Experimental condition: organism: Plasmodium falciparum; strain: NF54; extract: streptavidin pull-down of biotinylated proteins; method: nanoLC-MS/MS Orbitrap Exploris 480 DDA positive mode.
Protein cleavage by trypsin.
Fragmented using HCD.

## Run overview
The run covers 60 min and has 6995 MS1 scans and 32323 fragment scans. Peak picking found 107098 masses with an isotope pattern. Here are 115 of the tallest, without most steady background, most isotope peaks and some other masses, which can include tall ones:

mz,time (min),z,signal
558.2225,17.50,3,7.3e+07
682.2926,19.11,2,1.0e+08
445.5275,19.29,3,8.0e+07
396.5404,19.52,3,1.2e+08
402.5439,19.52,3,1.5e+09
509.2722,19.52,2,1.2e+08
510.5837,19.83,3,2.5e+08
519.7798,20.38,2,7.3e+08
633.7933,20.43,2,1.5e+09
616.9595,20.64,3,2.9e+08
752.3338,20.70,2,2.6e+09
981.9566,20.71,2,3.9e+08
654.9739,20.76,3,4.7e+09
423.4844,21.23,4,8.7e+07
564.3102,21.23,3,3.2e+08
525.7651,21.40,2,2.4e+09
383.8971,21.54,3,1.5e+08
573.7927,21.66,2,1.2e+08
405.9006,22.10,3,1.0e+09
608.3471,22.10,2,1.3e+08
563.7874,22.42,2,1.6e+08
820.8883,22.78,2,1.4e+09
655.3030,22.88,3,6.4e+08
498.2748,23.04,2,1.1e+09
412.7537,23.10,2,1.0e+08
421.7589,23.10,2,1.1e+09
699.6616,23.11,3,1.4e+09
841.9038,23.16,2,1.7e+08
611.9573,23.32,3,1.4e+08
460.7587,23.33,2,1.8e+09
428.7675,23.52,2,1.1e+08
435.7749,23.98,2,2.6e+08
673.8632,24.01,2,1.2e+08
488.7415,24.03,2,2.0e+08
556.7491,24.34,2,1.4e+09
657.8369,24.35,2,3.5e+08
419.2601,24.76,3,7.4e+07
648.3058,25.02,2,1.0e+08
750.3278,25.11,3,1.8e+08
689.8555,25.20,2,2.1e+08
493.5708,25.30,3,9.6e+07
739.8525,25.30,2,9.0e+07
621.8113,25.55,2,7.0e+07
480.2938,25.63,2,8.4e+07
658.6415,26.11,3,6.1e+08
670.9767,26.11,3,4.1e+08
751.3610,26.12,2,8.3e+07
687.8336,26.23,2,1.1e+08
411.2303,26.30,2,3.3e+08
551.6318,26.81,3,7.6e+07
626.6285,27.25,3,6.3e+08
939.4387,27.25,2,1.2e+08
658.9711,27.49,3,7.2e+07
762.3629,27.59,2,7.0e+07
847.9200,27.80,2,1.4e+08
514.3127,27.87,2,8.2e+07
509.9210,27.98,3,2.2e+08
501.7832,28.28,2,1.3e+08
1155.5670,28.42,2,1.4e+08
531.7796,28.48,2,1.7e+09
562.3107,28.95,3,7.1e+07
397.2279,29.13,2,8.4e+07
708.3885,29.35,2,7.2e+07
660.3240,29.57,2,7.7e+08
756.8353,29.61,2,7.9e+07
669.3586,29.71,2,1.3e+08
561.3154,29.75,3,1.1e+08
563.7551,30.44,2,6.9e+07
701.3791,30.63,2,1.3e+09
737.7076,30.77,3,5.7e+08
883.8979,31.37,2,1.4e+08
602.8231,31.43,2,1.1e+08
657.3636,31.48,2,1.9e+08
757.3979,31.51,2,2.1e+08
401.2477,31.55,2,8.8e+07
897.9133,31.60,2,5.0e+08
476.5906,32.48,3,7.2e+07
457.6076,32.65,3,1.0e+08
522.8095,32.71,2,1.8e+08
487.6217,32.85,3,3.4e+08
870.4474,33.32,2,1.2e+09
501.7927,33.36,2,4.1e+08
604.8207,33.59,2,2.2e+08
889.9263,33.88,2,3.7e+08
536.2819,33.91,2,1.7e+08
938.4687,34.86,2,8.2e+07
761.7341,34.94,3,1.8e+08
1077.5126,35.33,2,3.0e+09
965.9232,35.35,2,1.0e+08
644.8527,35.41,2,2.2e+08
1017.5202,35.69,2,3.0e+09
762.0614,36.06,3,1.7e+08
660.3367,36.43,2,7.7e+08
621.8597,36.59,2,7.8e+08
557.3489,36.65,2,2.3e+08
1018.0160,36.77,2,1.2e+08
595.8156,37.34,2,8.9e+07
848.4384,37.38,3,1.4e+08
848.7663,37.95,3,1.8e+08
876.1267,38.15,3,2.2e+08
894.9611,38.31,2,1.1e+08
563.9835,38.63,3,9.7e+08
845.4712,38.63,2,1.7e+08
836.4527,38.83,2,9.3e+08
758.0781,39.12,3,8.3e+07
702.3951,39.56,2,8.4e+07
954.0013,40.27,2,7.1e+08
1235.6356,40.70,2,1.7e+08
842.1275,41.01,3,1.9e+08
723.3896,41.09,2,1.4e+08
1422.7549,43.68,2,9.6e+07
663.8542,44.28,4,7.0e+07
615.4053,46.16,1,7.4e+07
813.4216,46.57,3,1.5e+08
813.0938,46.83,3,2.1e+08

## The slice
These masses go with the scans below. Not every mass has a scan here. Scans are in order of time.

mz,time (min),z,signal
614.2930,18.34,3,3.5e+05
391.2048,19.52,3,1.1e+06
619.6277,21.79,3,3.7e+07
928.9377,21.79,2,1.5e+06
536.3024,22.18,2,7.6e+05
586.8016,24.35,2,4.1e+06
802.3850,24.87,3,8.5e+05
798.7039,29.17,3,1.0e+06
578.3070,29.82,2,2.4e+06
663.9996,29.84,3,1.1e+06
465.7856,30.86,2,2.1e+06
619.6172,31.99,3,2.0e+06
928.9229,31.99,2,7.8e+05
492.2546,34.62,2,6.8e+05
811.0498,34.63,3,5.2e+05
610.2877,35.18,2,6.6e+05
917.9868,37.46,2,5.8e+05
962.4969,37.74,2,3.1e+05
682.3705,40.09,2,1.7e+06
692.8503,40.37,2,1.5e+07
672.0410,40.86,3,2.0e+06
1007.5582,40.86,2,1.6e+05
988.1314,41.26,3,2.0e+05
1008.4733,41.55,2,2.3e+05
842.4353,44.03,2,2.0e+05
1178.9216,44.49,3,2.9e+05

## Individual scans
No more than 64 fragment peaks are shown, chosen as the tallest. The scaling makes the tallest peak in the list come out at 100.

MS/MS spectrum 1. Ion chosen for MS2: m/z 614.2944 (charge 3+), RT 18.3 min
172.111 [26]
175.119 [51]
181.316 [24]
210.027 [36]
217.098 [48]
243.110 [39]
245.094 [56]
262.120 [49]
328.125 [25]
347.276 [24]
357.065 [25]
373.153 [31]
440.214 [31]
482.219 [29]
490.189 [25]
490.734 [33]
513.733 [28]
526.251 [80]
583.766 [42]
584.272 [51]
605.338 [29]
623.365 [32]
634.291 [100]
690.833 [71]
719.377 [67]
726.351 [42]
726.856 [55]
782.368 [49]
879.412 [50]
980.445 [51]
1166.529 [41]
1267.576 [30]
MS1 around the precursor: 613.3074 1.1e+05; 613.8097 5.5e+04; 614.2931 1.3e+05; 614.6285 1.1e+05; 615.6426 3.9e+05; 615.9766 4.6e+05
Putative IDs:
1. FNQALTDATC[+57.0215]NSTNKR | 99%
Fragment annotation: 175.119 y1, 243.110 int NQ, 245.094 b2-NH3, 262.120 b2, 373.153 b3-NH3, 440.214 y7^2+, 482.219 y8-NH3^2+, 490.734 y8^2+, 526.251 y9^2+, 583.766 y10^2+, 584.272 y10^2+ isotope, 605.338 y5, 634.291 y11^2+, 690.833 y12^2+, 719.377 y6, 726.351 y13^2+, 726.856 y13^2+ isotope, 879.412 y7, 1166.529 y10, 1267.576 y11

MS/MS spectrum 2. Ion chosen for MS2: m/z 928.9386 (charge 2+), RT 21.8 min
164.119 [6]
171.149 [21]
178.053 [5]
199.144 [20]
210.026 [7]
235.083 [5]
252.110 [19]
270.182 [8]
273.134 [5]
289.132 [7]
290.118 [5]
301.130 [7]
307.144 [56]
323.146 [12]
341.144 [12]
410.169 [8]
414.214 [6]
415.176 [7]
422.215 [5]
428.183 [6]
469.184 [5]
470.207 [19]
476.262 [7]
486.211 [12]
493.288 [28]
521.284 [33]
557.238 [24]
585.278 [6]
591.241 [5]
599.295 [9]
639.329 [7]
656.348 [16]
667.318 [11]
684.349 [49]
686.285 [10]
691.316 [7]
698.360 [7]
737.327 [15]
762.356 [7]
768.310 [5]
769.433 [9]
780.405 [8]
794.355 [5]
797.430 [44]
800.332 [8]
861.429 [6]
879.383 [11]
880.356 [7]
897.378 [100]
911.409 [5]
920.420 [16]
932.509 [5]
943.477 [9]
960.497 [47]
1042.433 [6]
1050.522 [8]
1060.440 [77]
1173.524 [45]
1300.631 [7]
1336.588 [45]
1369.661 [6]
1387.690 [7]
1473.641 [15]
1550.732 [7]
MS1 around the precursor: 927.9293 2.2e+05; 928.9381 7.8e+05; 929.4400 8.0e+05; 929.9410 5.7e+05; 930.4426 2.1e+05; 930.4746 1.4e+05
Putative IDs:
1. VVANHYIYPNESYC[+57.0215]K | 99%
Fragment annotation: 171.149 a2, 199.144 b2, 252.110 int NH, 270.182 b3, 273.134 int HY-CO, 289.132 y2-H2O, 290.118 y2-NH3, 301.130 int HY, 307.144 y2, 323.146 int ANH, 341.144 int PNE, 414.214 int HYI, 415.176 int NHY, 422.215 int VANH, 470.207 y3, 486.211 int ANHY, 493.288 a5, 521.284 b5, 557.238 y4, 591.241 int PNESY, 656.348 a6, 667.318 b6-NH3, 684.349 b6, 686.285 y5, 737.327 y11^2+, 769.433 a7, 780.405 b7-NH3, 794.355 y12^2+, 797.430 b7, 800.332 y6, 880.356 y7-NH3, 897.378 y7, 920.420 p-NH3^2+, 943.477 b8-NH3, 960.497 b8, 1042.433 y8-H2O, 1060.440 y8, 1173.524 y9, 1300.631 b11, 1336.588 y10, 1369.661 b12-H2O, 1473.641 y11, 1550.732 b13

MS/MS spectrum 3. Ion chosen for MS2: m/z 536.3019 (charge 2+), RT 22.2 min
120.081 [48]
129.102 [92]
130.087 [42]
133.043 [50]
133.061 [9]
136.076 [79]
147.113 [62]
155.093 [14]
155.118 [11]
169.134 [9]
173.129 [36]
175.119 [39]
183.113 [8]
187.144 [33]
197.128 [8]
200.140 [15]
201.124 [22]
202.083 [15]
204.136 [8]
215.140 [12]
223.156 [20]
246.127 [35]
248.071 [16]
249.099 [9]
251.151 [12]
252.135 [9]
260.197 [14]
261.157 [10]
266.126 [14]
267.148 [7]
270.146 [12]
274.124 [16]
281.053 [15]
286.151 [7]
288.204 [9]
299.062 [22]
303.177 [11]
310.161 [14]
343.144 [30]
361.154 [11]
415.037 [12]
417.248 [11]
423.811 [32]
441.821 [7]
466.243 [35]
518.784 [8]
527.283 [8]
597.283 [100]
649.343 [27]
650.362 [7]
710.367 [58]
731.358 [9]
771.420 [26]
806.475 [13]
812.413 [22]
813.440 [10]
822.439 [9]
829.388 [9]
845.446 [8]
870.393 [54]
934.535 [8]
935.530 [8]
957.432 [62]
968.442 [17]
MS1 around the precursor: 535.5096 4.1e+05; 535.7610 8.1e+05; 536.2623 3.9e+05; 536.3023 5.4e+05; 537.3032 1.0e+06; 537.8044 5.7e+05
Putative IDs:
1. HQGVNLYIK | 99%
Fragment annotation: 129.102 y1-H2O, 130.087 y1-NH3, 136.076 immonium Y, 147.113 y1, 249.099 b2-NH3, 260.197 y2, 266.126 b2, 649.343 b6, 806.475 y7, 812.413 b7, 934.535 y8

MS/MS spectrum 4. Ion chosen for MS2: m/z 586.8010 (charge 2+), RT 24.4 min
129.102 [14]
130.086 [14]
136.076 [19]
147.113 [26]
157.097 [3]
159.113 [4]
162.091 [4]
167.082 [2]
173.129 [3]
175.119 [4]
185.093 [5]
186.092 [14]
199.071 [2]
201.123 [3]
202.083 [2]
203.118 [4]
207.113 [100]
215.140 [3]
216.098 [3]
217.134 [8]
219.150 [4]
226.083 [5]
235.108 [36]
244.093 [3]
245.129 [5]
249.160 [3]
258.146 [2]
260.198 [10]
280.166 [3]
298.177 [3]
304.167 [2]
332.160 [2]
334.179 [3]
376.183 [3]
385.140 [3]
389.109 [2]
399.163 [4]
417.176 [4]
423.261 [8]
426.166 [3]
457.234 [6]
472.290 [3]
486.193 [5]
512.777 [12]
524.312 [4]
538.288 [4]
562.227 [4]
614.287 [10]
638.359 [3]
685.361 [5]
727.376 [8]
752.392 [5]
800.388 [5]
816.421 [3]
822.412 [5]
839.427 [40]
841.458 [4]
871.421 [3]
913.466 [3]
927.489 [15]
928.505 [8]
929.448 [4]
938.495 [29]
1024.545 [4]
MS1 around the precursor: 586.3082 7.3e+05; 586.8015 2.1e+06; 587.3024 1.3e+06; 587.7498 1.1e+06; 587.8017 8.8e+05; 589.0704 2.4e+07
Putative IDs:
1. SFVSNNTYLK | 99%
Fragment annotation: 129.102 y1-H2O, 130.086 y1-NH3, 136.076 immonium Y, 147.113 y1, 202.083 int SN, 207.113 a2, 216.098 int NT, 235.108 b2, 260.198 y2, 334.179 b3, 417.176 int SNNT, 423.261 y3, 524.312 y4, 752.392 y6, 839.427 y7, 938.495 y8

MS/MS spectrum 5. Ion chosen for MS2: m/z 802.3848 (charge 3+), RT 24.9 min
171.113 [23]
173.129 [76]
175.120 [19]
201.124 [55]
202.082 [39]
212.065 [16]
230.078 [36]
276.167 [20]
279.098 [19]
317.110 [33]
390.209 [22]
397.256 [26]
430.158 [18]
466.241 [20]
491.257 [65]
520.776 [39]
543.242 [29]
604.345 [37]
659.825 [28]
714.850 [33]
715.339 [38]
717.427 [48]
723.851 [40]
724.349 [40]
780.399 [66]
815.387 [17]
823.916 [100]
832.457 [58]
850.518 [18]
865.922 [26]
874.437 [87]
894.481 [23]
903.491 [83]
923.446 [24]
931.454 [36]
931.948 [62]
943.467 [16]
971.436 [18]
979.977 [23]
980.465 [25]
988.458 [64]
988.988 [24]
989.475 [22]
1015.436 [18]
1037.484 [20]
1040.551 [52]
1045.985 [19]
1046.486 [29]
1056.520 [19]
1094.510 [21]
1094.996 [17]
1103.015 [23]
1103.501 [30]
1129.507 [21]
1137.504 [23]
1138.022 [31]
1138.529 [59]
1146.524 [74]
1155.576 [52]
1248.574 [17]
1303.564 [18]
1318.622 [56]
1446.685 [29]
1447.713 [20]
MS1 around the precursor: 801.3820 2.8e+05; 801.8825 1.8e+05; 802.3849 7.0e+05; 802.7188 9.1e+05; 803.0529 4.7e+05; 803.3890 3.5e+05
Putative IDs:
1. ISNDNNTSLQYDHADLITNTR | 99%
Fragment annotation: 173.129 a2, 175.120 y1, 201.124 b2, 202.082 int SN, 230.078 int ND, 276.167 y2, 279.098 int YD, 317.110 int SND, 390.209 y3, 491.257 y4, 520.776 y9^2+, 604.345 y5, 659.825 y11^2+, 714.850 y12-H2O^2+, 715.339 y12-NH3^2+, 717.427 y6, 723.851 y12^2+, 724.349 y12^2+ isotope, 780.399 y13^2+, 815.387 y14-NH3^2+, 823.916 y14^2+, 832.457 y7, 865.922 y15-NH3^2+, 874.437 y15^2+, 903.491 y8, 931.454 y16^2+, 931.948 y16^2+ isotope, 979.977 y17-NH3^2+, 988.458 y17^2+, 1037.484 y18-NH3^2+, 1040.551 y9, 1045.985 y18^2+, 1046.486 y18^2+ isotope, 1094.510 y19-NH3^2+, 1103.015 y19^2+, 1137.504 y20-H2O^2+, 1138.022 y20-NH3^2+, 1138.529 y10-NH3, 1146.524 y20^2+, 1155.576 y10, 1318.622 y11, 1446.685 y12

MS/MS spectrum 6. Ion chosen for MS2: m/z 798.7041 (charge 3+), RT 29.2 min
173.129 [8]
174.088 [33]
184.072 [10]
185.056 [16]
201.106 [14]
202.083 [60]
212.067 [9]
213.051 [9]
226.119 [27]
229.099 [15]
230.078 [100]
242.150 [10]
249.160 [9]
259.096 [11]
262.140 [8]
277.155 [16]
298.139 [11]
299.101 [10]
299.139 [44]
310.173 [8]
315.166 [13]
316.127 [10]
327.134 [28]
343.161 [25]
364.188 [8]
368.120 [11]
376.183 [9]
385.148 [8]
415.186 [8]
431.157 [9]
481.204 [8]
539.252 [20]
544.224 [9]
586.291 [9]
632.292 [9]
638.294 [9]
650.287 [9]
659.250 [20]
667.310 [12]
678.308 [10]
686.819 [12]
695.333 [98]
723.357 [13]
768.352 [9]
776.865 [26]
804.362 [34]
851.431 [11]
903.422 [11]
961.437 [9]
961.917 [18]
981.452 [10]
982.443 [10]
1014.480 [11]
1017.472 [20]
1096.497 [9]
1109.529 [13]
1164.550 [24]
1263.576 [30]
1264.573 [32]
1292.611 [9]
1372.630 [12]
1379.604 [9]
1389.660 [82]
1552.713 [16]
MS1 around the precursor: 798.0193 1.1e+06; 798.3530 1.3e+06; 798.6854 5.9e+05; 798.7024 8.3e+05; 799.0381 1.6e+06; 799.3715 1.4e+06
Putative IDs:
1. NSGGSLYYYPQFNVHQYNDK | 99%
Fragment annotation: 174.088 a2, 184.072 b2-H2O, 185.056 b2-NH3, 202.083 b2, 226.119 int PQ, 230.078 int ND, 249.160 int LY-CO, 262.140 y2, 277.155 int LY, 299.101 b4-NH3, 299.139 int YY-CO, 315.166 int GGSL, 316.127 b4, 327.134 int YY, 364.188 int SLY, 376.183 y3, 385.148 b5-H2O, 539.252 y4, 638.294 y10-NH3^2+, 650.287 y5-NH3, 667.310 y5, 686.819 y11-NH3^2+, 695.333 y11^2+, 723.357 int PQFNVH, 768.352 y12-NH3^2+, 776.865 y12^2+, 804.362 y6, 903.422 y7, 1017.472 y8, 1164.550 y9, 1292.611 y10, 1372.630 y11-NH3, 1389.660 y11, 1552.713 y12

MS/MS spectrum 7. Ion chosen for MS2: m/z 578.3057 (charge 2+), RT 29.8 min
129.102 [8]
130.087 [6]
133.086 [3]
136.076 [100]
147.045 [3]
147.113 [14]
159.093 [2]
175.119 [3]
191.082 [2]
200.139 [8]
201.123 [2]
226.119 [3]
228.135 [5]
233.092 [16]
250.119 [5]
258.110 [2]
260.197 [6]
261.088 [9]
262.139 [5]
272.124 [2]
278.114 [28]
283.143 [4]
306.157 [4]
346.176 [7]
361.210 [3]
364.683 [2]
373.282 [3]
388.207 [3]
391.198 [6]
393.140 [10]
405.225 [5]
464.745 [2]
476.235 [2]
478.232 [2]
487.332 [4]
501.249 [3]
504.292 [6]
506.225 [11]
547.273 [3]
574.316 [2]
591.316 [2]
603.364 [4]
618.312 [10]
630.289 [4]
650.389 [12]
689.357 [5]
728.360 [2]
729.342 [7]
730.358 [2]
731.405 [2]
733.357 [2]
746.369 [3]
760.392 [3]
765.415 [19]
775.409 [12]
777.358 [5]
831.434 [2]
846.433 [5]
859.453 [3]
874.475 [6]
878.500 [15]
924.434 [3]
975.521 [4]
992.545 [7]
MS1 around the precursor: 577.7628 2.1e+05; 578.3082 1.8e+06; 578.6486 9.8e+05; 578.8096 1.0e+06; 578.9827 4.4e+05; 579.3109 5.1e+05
Putative IDs:
1. YNIDYNLIK | 99%
Fragment annotation: 129.102 y1-H2O, 130.087 y1-NH3, 136.076 immonium Y, 147.113 y1, 200.139 int NI-CO, 228.135 int NI, 250.119 a2, 260.197 y2, 261.088 b2-NH3, 278.114 b2, 373.282 y3, 391.198 b3, 393.140 int DYN, 478.232 a4, 506.225 b4, 650.389 y5, 765.415 y6, 878.500 y7, 975.521 y8-NH3, 992.545 y8

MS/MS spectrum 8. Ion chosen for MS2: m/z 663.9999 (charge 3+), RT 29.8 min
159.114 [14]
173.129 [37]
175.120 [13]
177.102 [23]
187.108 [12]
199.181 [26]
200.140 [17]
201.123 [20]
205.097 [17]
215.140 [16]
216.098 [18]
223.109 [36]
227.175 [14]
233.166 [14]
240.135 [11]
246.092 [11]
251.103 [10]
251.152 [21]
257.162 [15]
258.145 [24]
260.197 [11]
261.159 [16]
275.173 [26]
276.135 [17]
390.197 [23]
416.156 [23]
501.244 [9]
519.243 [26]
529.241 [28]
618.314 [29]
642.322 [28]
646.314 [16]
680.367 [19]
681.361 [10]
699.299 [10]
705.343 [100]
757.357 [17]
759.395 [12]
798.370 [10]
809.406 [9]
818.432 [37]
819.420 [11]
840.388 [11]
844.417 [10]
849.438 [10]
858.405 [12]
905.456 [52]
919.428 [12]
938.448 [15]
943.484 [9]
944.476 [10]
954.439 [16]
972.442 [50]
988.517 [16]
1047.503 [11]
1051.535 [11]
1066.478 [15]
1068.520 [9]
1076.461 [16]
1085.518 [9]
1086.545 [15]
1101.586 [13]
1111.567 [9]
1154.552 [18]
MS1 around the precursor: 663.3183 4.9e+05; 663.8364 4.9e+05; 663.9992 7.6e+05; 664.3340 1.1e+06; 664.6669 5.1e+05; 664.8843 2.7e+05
Putative IDs:
1. YDHLIDTNLSISVEDQK | 99%
Fragment annotation: 159.114 int SV-CO, 173.129 int LS-CO, 187.108 int SV, 199.181 int LI-CO, 201.123 int LS, 216.098 int TN, 227.175 int LI, 251.103 a2, 251.152 int HL, 257.162 y2-H2O, 258.145 y2-NH3, 275.173 y2, 390.197 y3, 416.156 b3, 501.244 a4, 519.243 y4, 529.241 b4, 618.314 y5, 642.322 b5, 705.343 y6, 757.357 b6, 818.432 y7, 840.388 b7-H2O, 858.405 b7, 905.456 y8, 954.439 b8-H2O, 972.442 b8, 1068.520 b9-NH3, 1085.518 b9, 1154.552 b10-H2O

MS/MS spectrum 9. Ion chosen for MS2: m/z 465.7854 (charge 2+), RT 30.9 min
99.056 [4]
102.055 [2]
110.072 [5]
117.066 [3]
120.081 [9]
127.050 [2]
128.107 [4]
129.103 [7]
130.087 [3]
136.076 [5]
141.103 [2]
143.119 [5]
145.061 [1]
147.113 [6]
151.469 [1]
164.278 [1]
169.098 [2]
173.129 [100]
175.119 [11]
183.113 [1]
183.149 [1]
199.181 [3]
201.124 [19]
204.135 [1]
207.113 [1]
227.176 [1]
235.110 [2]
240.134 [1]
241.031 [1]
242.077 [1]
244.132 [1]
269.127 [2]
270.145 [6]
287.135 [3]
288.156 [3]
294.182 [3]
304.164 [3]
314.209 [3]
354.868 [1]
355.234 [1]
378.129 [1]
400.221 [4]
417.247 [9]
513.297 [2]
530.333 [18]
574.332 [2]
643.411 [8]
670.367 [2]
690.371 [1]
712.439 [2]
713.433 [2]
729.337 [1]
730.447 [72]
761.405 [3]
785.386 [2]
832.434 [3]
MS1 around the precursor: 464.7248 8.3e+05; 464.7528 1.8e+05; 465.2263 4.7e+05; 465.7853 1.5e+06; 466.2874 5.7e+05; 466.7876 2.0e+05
Putative IDs:
1. SISLILER | 99%
Fragment annotation: 102.055 immonium E, 173.129 a2, 175.119 y1, 183.113 b2-H2O, 199.181 int LI-CO, 201.124 b2, 227.176 int LI, 270.145 b3-H2O, 287.135 y2-NH3, 288.156 b3, 304.164 y2, 314.209 int ISL, 400.221 y3-NH3, 417.247 y3, 530.333 y4, 643.411 y5, 712.439 y6-H2O, 730.447 y6

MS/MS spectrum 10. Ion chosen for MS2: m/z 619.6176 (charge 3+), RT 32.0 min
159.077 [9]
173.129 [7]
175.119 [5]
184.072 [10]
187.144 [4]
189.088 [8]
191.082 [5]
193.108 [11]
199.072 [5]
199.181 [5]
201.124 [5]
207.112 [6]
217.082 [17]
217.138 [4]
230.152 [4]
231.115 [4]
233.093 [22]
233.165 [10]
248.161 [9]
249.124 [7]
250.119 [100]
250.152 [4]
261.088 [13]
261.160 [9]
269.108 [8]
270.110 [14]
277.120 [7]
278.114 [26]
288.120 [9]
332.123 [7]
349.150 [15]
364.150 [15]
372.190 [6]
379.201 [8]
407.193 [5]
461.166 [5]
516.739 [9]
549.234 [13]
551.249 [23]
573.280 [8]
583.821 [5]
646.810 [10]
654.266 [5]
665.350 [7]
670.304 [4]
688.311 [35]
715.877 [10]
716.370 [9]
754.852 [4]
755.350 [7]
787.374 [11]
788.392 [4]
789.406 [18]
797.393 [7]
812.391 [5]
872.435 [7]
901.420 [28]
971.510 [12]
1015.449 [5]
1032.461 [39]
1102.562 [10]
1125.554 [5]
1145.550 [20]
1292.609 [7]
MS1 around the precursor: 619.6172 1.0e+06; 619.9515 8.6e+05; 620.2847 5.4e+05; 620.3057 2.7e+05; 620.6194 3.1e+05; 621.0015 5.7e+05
Putative IDs:
1. NYASEFLMNVHGDMTK | 99%
Fragment annotation: 159.077 int AS, 189.088 int SE-CO, 199.072 int SE-H2O, 217.082 int SE, 230.152 y2-H2O, 233.165 int FL-CO, 248.161 y2, 249.124 int EF-CO, 250.119 a2, 261.088 b2-NH3, 261.160 int FL, 270.110 int ASE-H2O, 277.120 int EF, 278.114 b2, 288.120 int ASE, 332.123 b3-NH3, 349.150 b3, 364.150 int SEF, 379.201 y3, 516.739 y9^2+, 551.249 y5, 573.280 y10^2+, 646.810 y11^2+, 670.304 y6-H2O, 688.311 y6, 754.852 y13^2+, 755.350 y13^2+ isotope, 787.374 y7, 901.420 y8, 1015.449 y9-NH3, 1032.461 y9, 1145.550 y10, 1292.609 y11

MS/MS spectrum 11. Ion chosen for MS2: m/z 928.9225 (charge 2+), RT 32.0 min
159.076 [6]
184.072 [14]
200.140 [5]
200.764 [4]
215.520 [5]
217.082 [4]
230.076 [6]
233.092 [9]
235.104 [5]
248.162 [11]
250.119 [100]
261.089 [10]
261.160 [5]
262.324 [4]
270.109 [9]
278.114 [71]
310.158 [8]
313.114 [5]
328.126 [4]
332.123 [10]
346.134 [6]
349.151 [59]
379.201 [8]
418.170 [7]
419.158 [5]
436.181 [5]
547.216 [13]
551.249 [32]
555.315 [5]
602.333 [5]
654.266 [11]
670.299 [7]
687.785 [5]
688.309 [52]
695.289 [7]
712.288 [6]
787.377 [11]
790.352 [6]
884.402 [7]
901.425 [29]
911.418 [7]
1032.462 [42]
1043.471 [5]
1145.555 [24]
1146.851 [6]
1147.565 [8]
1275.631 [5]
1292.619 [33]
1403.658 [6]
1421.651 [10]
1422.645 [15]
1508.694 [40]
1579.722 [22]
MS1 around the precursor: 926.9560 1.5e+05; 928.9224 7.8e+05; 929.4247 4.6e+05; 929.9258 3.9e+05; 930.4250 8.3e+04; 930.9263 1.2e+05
The same neutral mass as scan 10, in a different charge state and at about the same time. Recurring here: scan 10's y3, y5, y6, y7, y8, y9, y10 and y11.
Putative IDs:
1. NYASEFLMNVHGDMTK | 99%
Fragment annotation: 159.076 int AS, 217.082 int SE, 248.162 y2, 250.119 a2, 261.089 b2-NH3, 261.160 int FL, 278.114 b2, 332.123 b3-NH3, 349.151 b3, 379.201 y3, 418.170 b4-H2O, 419.158 b4-NH3, 436.181 b4, 547.216 b5-H2O, 551.249 y5, 670.299 y6-H2O, 688.309 y6, 712.288 b6, 787.377 y7, 790.352 y14^2+, 884.402 y8-NH3, 901.425 y8, 1032.462 y9, 1145.555 y10, 1292.619 y11, 1403.658 y12-H2O, 1421.651 y12, 1422.645 y12 isotope, 1508.694 y13, 1579.722 y14

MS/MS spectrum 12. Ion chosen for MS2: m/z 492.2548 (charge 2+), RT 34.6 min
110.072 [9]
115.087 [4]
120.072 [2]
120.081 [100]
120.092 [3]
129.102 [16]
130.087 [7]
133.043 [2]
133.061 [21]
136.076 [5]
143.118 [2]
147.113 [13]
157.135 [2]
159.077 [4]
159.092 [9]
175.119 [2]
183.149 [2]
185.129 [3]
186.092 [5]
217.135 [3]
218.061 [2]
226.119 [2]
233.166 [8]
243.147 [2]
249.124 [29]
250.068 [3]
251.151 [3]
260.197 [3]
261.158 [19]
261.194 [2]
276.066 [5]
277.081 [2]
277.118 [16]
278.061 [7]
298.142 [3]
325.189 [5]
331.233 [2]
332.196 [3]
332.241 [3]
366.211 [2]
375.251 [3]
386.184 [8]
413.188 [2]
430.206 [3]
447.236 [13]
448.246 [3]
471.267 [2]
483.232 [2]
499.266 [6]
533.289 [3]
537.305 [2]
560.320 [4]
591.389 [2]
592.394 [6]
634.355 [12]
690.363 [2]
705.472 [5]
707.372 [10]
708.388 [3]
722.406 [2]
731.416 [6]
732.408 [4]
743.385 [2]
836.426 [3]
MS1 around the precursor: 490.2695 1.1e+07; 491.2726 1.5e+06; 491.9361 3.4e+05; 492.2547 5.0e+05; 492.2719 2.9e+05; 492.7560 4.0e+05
Putative IDs:
1. FEFLWNK | 99%
Fragment annotation: 120.081 immonium F, 129.102 y1-H2O, 130.087 y1-NH3, 147.113 y1, 159.092 immonium W, 243.147 y2-H2O, 249.124 a2, 261.158 y2, 277.118 b2, 430.206 y3-NH3, 447.236 y3, 560.320 y4, 690.363 y5-NH3, 836.426 y6
Likely interfering peptide: FTHIPFPPLNYK, charge 3, m/z 491.94; its peaks: 386.184 b3, 499.266 b4, 537.305 y4, 634.355 y5, 743.385 b6

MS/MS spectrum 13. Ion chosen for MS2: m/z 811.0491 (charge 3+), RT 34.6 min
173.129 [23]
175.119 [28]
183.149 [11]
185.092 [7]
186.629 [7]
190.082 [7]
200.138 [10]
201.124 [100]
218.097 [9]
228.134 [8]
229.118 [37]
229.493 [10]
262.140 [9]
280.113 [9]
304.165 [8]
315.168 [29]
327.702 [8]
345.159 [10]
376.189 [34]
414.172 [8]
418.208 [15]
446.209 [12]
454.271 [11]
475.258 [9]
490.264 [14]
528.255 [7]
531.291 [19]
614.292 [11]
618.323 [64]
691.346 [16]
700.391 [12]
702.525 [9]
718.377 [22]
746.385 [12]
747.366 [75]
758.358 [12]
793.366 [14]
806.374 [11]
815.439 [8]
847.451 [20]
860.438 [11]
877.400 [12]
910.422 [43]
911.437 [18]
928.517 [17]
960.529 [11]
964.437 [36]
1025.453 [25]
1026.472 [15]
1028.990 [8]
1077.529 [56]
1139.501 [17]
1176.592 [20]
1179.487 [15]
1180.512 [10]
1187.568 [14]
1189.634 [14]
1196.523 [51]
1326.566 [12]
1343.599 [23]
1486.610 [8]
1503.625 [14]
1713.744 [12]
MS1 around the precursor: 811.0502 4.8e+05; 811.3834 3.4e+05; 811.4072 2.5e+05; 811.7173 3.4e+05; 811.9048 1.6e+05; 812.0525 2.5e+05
Putative IDs:
1. DIFVKDPIC[+57.0215]FGNDYESINER | 99%
Fragment annotation: 175.119 y1, 200.138 int IN-CO, 201.124 a2, 228.134 int IN, 229.118 b2, 304.165 y2, 315.168 int SIN, 376.189 b3, 418.208 y3, 454.271 int KDPI, 475.258 b4, 531.291 y4, 618.323 y5, 718.377 b6, 747.366 y6, 815.439 b7, 910.422 y7, 928.517 b8, 1025.453 y8, 1139.501 y9, 1179.487 y10-NH3, 1196.523 y10, 1326.566 y11-NH3, 1343.599 y11, 1486.610 y12-NH3, 1503.625 y12, 1713.744 y14

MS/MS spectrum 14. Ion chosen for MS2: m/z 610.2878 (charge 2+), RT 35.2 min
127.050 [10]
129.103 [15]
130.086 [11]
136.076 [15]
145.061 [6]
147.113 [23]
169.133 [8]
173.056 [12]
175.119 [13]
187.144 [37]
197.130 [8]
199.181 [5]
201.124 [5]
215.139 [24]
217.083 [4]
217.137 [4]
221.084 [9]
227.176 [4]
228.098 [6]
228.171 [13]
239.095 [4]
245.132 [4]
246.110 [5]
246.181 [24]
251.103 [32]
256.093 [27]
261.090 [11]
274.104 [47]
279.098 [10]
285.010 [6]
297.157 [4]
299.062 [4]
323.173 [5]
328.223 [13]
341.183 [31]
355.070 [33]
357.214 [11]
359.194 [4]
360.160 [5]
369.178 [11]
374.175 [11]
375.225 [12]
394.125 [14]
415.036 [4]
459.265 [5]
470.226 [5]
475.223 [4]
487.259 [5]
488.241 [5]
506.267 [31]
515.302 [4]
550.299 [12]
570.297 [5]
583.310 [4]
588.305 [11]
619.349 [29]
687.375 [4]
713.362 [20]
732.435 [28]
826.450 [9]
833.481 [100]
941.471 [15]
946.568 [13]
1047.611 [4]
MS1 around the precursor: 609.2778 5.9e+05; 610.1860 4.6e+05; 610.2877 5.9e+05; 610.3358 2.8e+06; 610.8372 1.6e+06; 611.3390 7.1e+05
Putative IDs:
1. DYDLYFLDR | 99%
Fragment annotation: 136.076 immonium Y, 175.119 y1, 251.103 a2, 261.090 b2-H2O, 279.098 b2, 394.125 b3, 550.299 y4, 713.362 y5, 826.450 y6, 941.471 y7
Likely interfering peptide: GDTITLIMEVK, charge 2, m/z 610.34; its peaks: 147.113 y1, 173.056 b2, 246.181 y2, 274.104 b3, 375.225 y3, 506.267 y4, 619.349 y5, 732.435 y6, 833.481 y7, 946.568 y8, 1047.611 y9

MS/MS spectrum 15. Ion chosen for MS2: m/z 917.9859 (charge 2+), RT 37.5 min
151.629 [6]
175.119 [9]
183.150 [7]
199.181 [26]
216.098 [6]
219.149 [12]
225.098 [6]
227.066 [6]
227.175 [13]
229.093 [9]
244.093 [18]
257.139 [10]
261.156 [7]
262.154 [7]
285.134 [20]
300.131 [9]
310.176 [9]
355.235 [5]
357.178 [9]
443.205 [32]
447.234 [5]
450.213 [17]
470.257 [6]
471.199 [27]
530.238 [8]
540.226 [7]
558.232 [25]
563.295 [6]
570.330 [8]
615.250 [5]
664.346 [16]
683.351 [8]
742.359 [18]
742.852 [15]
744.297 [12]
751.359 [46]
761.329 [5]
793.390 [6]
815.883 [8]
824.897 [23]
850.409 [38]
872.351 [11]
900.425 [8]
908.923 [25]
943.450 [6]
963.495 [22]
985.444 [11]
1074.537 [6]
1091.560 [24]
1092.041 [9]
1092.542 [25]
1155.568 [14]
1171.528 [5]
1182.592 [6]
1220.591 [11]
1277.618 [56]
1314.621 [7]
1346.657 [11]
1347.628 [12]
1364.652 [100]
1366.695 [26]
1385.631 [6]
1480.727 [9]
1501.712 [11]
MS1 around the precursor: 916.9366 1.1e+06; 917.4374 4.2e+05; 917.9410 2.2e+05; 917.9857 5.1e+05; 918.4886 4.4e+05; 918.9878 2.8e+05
Putative IDs:
1. LLQDPIDENNLFLYK | 90%
Fragment annotation: 199.181 a2, 227.175 b2, 310.176 y2, 355.235 b3, 470.257 b4, 570.330 y4, 683.351 y11^2+, 1155.568 y9, 1480.727 y12

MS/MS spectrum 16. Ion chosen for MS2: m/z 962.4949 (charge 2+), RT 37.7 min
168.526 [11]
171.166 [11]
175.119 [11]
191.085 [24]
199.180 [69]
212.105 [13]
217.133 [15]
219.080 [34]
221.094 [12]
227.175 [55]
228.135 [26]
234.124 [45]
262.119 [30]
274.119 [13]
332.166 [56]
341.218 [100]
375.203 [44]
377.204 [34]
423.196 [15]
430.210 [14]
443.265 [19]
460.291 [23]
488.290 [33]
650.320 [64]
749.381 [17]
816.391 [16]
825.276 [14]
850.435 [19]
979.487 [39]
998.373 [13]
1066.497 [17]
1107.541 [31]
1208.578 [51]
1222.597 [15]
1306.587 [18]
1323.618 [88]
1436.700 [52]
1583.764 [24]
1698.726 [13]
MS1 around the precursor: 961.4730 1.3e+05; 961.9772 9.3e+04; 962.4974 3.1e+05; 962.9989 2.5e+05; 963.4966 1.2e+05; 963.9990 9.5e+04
Putative IDs:
1. LLNFLDTQETVC[+57.0215]LTEK | 99%
Fragment annotation: 199.180 a2, 227.175 b2, 228.135 int LN, 234.124 int NF-CO, 262.119 int NF, 341.218 b3, 375.203 int LNF, 377.204 y3, 460.291 a4, 488.290 b4, 650.320 y5, 749.381 y6, 850.435 y7, 979.487 y8, 1107.541 y9, 1208.578 y10, 1306.587 y11-NH3, 1323.618 y11, 1436.700 y12, 1583.764 y13

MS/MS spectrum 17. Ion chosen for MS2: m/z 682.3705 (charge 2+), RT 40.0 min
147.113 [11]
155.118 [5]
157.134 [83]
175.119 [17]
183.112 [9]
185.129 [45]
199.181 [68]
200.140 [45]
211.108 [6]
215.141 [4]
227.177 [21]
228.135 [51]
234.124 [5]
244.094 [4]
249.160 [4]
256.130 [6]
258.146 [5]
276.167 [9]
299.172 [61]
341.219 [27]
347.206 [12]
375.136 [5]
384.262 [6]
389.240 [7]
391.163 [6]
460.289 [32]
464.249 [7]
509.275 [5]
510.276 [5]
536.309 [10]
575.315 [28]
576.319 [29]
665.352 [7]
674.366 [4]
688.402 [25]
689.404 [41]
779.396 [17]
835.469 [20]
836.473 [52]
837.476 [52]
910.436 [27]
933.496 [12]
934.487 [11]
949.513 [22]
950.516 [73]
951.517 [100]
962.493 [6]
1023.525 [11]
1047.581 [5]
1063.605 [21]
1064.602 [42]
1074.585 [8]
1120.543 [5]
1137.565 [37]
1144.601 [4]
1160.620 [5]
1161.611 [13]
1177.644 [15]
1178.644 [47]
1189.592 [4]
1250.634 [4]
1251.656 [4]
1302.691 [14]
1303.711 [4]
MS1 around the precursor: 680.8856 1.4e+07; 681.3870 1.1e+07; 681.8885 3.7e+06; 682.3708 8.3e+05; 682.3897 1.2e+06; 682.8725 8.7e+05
Putative IDs:
1. IINLMNEFLEK | 99%
Fragment annotation: 147.113 y1, 199.181 a2, 227.177 b2, 258.146 y2-H2O, 341.219 b3, 389.240 y3, 536.309 y4, 665.352 y5, 779.396 y6, 910.436 y7, 1023.525 y8, 1120.543 y9-NH3, 1137.565 y9
Likely interfering peptide: ALNLNFIDLATR, charge 2, m/z 680.89; its peaks: 175.119 y1, 185.129 b2, 276.167 y2, 299.172 b3, 347.206 y3, 460.289 y4, 575.315 y5, 688.402 y6, 835.469 y7, 949.513 y8

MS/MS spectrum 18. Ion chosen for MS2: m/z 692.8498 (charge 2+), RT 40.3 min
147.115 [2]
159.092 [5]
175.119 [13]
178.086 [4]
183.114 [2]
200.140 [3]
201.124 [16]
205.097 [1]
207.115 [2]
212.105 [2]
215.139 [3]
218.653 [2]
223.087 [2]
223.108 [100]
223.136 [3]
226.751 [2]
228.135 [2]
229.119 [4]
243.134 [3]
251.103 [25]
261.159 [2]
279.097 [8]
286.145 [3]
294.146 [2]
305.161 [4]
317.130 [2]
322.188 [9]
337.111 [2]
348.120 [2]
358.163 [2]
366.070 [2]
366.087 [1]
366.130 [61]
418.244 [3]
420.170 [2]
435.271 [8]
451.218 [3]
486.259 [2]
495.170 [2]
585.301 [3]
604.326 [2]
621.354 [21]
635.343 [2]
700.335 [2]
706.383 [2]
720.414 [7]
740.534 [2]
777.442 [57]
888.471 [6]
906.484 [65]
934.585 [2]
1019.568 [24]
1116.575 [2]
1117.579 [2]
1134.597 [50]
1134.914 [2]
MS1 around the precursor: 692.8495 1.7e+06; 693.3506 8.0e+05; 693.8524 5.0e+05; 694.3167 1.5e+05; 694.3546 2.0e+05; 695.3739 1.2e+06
Putative IDs:
1. SYDIEGVWLFR | 99%
Fragment annotation: 159.092 immonium W, 175.119 y1, 201.124 int DI-CO, 215.139 int IE-CO, 223.108 a2, 229.119 int DI, 243.134 int IE, 251.103 b2, 261.159 int LF, 279.097 int YD, 305.161 y2-NH3, 322.188 y2, 348.120 b3-H2O, 358.163 int DIE, 366.130 b3, 418.244 y3-NH3, 435.271 y3, 604.326 y4-NH3, 621.354 y4, 720.414 y5, 777.442 y6, 888.471 y7-H2O, 906.484 y7, 1019.568 y8, 1117.579 y9-NH3, 1134.597 y9

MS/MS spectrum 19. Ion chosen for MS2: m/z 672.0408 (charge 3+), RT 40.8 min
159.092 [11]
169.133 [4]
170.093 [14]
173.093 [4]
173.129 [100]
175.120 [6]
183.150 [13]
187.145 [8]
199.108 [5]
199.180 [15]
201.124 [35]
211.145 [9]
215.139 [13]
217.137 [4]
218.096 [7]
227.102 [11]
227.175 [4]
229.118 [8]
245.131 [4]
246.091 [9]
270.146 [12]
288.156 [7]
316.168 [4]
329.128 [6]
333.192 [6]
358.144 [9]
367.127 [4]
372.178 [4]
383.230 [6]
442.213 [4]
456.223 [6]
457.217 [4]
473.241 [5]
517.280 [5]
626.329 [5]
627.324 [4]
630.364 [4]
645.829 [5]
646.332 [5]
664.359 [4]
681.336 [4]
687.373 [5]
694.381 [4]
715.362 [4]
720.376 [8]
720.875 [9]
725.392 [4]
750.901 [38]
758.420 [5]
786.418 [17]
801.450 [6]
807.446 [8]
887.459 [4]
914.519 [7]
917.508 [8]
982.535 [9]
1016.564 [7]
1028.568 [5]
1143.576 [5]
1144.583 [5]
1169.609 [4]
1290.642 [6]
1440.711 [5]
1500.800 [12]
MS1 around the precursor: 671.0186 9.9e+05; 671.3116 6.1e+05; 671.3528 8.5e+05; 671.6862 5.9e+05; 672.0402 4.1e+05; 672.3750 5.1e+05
Putative IDs:
1. SISIIPLFDNKPIDQWK | 99%
Fragment annotation: 159.092 immonium W, 173.129 a2, 183.150 int IP-CO, 199.180 int II-CO, 201.124 b2, 211.145 int IP, 227.175 int II, 229.118 int ID, 270.146 b3-H2O, 288.156 b3, 316.168 y2-NH3, 333.192 y2, 383.230 b4-H2O, 473.241 int PLFD, 645.829 y10^2+, 646.332 y10^2+ isotope, 750.901 y12^2+, 786.418 y6, 807.446 y13^2+, 914.519 y7, 1028.568 y8, 1143.576 y9, 1144.583 y9 isotope, 1290.642 y10, 1500.800 y12

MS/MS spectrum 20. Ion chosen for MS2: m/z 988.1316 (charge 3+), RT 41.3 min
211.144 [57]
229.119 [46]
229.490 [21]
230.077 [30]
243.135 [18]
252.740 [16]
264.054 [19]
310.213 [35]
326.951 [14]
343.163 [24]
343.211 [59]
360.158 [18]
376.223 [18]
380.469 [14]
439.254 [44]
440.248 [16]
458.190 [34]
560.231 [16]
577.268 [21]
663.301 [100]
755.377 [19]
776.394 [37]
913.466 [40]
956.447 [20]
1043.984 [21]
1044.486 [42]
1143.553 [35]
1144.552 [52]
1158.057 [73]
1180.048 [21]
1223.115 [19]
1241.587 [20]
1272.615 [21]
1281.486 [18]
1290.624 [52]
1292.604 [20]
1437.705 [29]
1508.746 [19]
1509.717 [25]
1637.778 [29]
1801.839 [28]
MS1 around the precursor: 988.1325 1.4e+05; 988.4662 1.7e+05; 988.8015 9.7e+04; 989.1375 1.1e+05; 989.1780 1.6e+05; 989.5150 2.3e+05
Putative IDs: none found

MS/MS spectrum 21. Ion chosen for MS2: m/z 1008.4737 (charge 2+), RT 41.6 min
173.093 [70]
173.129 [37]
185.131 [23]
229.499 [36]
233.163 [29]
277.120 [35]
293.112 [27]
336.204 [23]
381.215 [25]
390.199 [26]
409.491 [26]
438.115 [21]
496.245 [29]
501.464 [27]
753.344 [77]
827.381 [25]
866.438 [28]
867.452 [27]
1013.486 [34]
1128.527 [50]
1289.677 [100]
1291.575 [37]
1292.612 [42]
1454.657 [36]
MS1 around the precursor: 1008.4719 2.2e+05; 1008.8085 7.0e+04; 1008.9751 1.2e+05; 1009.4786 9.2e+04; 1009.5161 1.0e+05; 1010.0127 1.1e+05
Putative IDs:
1. TAIFEYYDFIGEADFSK | 99%
Fragment annotation: 173.093 b2, 185.131 int AI, 277.120 int FE, 293.112 int EY, 381.215 y3, 496.245 y4, 753.344 y7, 866.438 y8, 1013.486 y9, 1128.527 y10, 1291.575 y11, 1454.657 y12

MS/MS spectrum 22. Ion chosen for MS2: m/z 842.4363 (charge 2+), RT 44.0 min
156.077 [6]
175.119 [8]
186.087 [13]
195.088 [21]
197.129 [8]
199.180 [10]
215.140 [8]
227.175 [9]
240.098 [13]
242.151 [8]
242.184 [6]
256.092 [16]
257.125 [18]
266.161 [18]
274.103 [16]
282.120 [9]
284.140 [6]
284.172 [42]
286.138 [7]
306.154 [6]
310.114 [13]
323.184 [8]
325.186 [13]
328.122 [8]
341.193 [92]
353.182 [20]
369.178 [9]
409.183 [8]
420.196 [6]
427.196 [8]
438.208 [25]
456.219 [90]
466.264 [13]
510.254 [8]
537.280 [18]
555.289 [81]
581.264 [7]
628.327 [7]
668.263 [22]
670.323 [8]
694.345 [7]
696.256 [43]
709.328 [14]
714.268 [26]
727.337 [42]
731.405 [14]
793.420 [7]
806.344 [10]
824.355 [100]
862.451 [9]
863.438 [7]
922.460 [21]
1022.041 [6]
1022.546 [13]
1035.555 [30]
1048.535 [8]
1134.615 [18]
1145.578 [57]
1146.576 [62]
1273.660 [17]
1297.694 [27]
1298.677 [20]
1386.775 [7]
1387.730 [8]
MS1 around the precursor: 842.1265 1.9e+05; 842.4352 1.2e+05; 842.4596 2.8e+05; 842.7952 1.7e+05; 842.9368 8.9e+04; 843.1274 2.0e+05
Putative IDs:
1. N[+0.9840]GTIYVLEVIYNER | 85%
Fragment annotation: 175.119 y1, 256.092 b3-H2O, 274.103 b3, 369.178 b4-H2O, 581.264 y4, 694.345 y5, 793.420 y6, 922.460 y7, 1035.555 y8, 1134.615 y9, 1297.694 y10

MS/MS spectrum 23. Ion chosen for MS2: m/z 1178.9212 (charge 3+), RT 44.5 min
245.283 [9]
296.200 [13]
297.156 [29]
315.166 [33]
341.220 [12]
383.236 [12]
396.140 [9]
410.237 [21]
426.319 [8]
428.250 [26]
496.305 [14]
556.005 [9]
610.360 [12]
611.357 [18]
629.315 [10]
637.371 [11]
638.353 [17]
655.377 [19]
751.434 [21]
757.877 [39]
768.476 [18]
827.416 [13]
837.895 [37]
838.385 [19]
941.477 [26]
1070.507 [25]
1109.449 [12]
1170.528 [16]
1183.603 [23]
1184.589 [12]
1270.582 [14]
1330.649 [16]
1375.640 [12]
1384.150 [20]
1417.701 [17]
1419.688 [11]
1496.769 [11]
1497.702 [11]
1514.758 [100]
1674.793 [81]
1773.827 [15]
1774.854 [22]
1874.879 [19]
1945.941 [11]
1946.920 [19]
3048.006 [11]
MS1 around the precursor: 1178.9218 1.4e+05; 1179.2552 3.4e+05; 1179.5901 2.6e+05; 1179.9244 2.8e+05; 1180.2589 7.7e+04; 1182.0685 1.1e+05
Putative IDs:
1. LNSLLNILDNYTSQATVC[+57.0215]PSFLENSEHEVVK | 99%
Fragment annotation: 297.156 b3-H2O, 315.166 b3, 341.220 int LLN, 410.237 b4-H2O, 428.250 b4, 611.357 y5, 637.371 b6-H2O, 638.353 b6-NH3, 655.377 b6, 751.434 b7-NH3, 757.877 y13^2+, 768.476 b7, 827.416 y7, 837.895 y14^2+, 941.477 y8, 1070.507 y9, 1183.603 y10, 1330.649 y11, 1375.640 y24-NH3^2+, 1384.150 y24^2+, 1417.701 y12, 1497.702 y26^2+, 1514.758 y13, 1674.793 y14, 1773.827 y15, 1874.879 y16, 1945.941 y17

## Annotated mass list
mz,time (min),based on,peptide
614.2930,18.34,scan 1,FNQALTDATC[+57.0215]NSTNKR
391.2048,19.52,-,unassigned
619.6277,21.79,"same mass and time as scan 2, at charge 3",VVANHYIYPNESYC[+57.0215]K
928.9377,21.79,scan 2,VVANHYIYPNESYC[+57.0215]K
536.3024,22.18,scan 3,HQGVNLYIK
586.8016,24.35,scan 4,SFVSNNTYLK
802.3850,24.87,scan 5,ISNDNNTSLQYDHADLITNTR
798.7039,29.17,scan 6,NSGGSLYYYPQFNVHQYNDK
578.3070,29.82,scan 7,YNIDYNLIK
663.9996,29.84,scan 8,YDHLIDTNLSISVEDQK
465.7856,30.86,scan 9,SISLILER
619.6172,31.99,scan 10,NYASEFLMNVHGDMTK
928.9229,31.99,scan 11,NYASEFLMNVHGDMTK
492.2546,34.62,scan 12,FEFLWNK
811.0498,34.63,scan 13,DIFVKDPIC[+57.0215]FGNDYESINER
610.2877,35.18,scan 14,DYDLYFLDR
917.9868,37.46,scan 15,LLQDPIDENNLFLYK
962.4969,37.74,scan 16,LLNFLDTQETVC[+57.0215]LTEK
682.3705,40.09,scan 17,IINLMNEFLEK
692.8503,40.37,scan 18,SYDIEGVWLFR
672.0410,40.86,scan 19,SISIIPLFDNKPIDQWK
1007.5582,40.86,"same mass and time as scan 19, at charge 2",SISIIPLFDNKPIDQWK
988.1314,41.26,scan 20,unassigned
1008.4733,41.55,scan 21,TAIFEYYDFIGEADFSK
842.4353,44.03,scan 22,N[+0.9840]GTIYVLEVIYNER
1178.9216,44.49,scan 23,LNSLLNILDNYTSQATVC[+57.0215]PSFLENSEHEVVK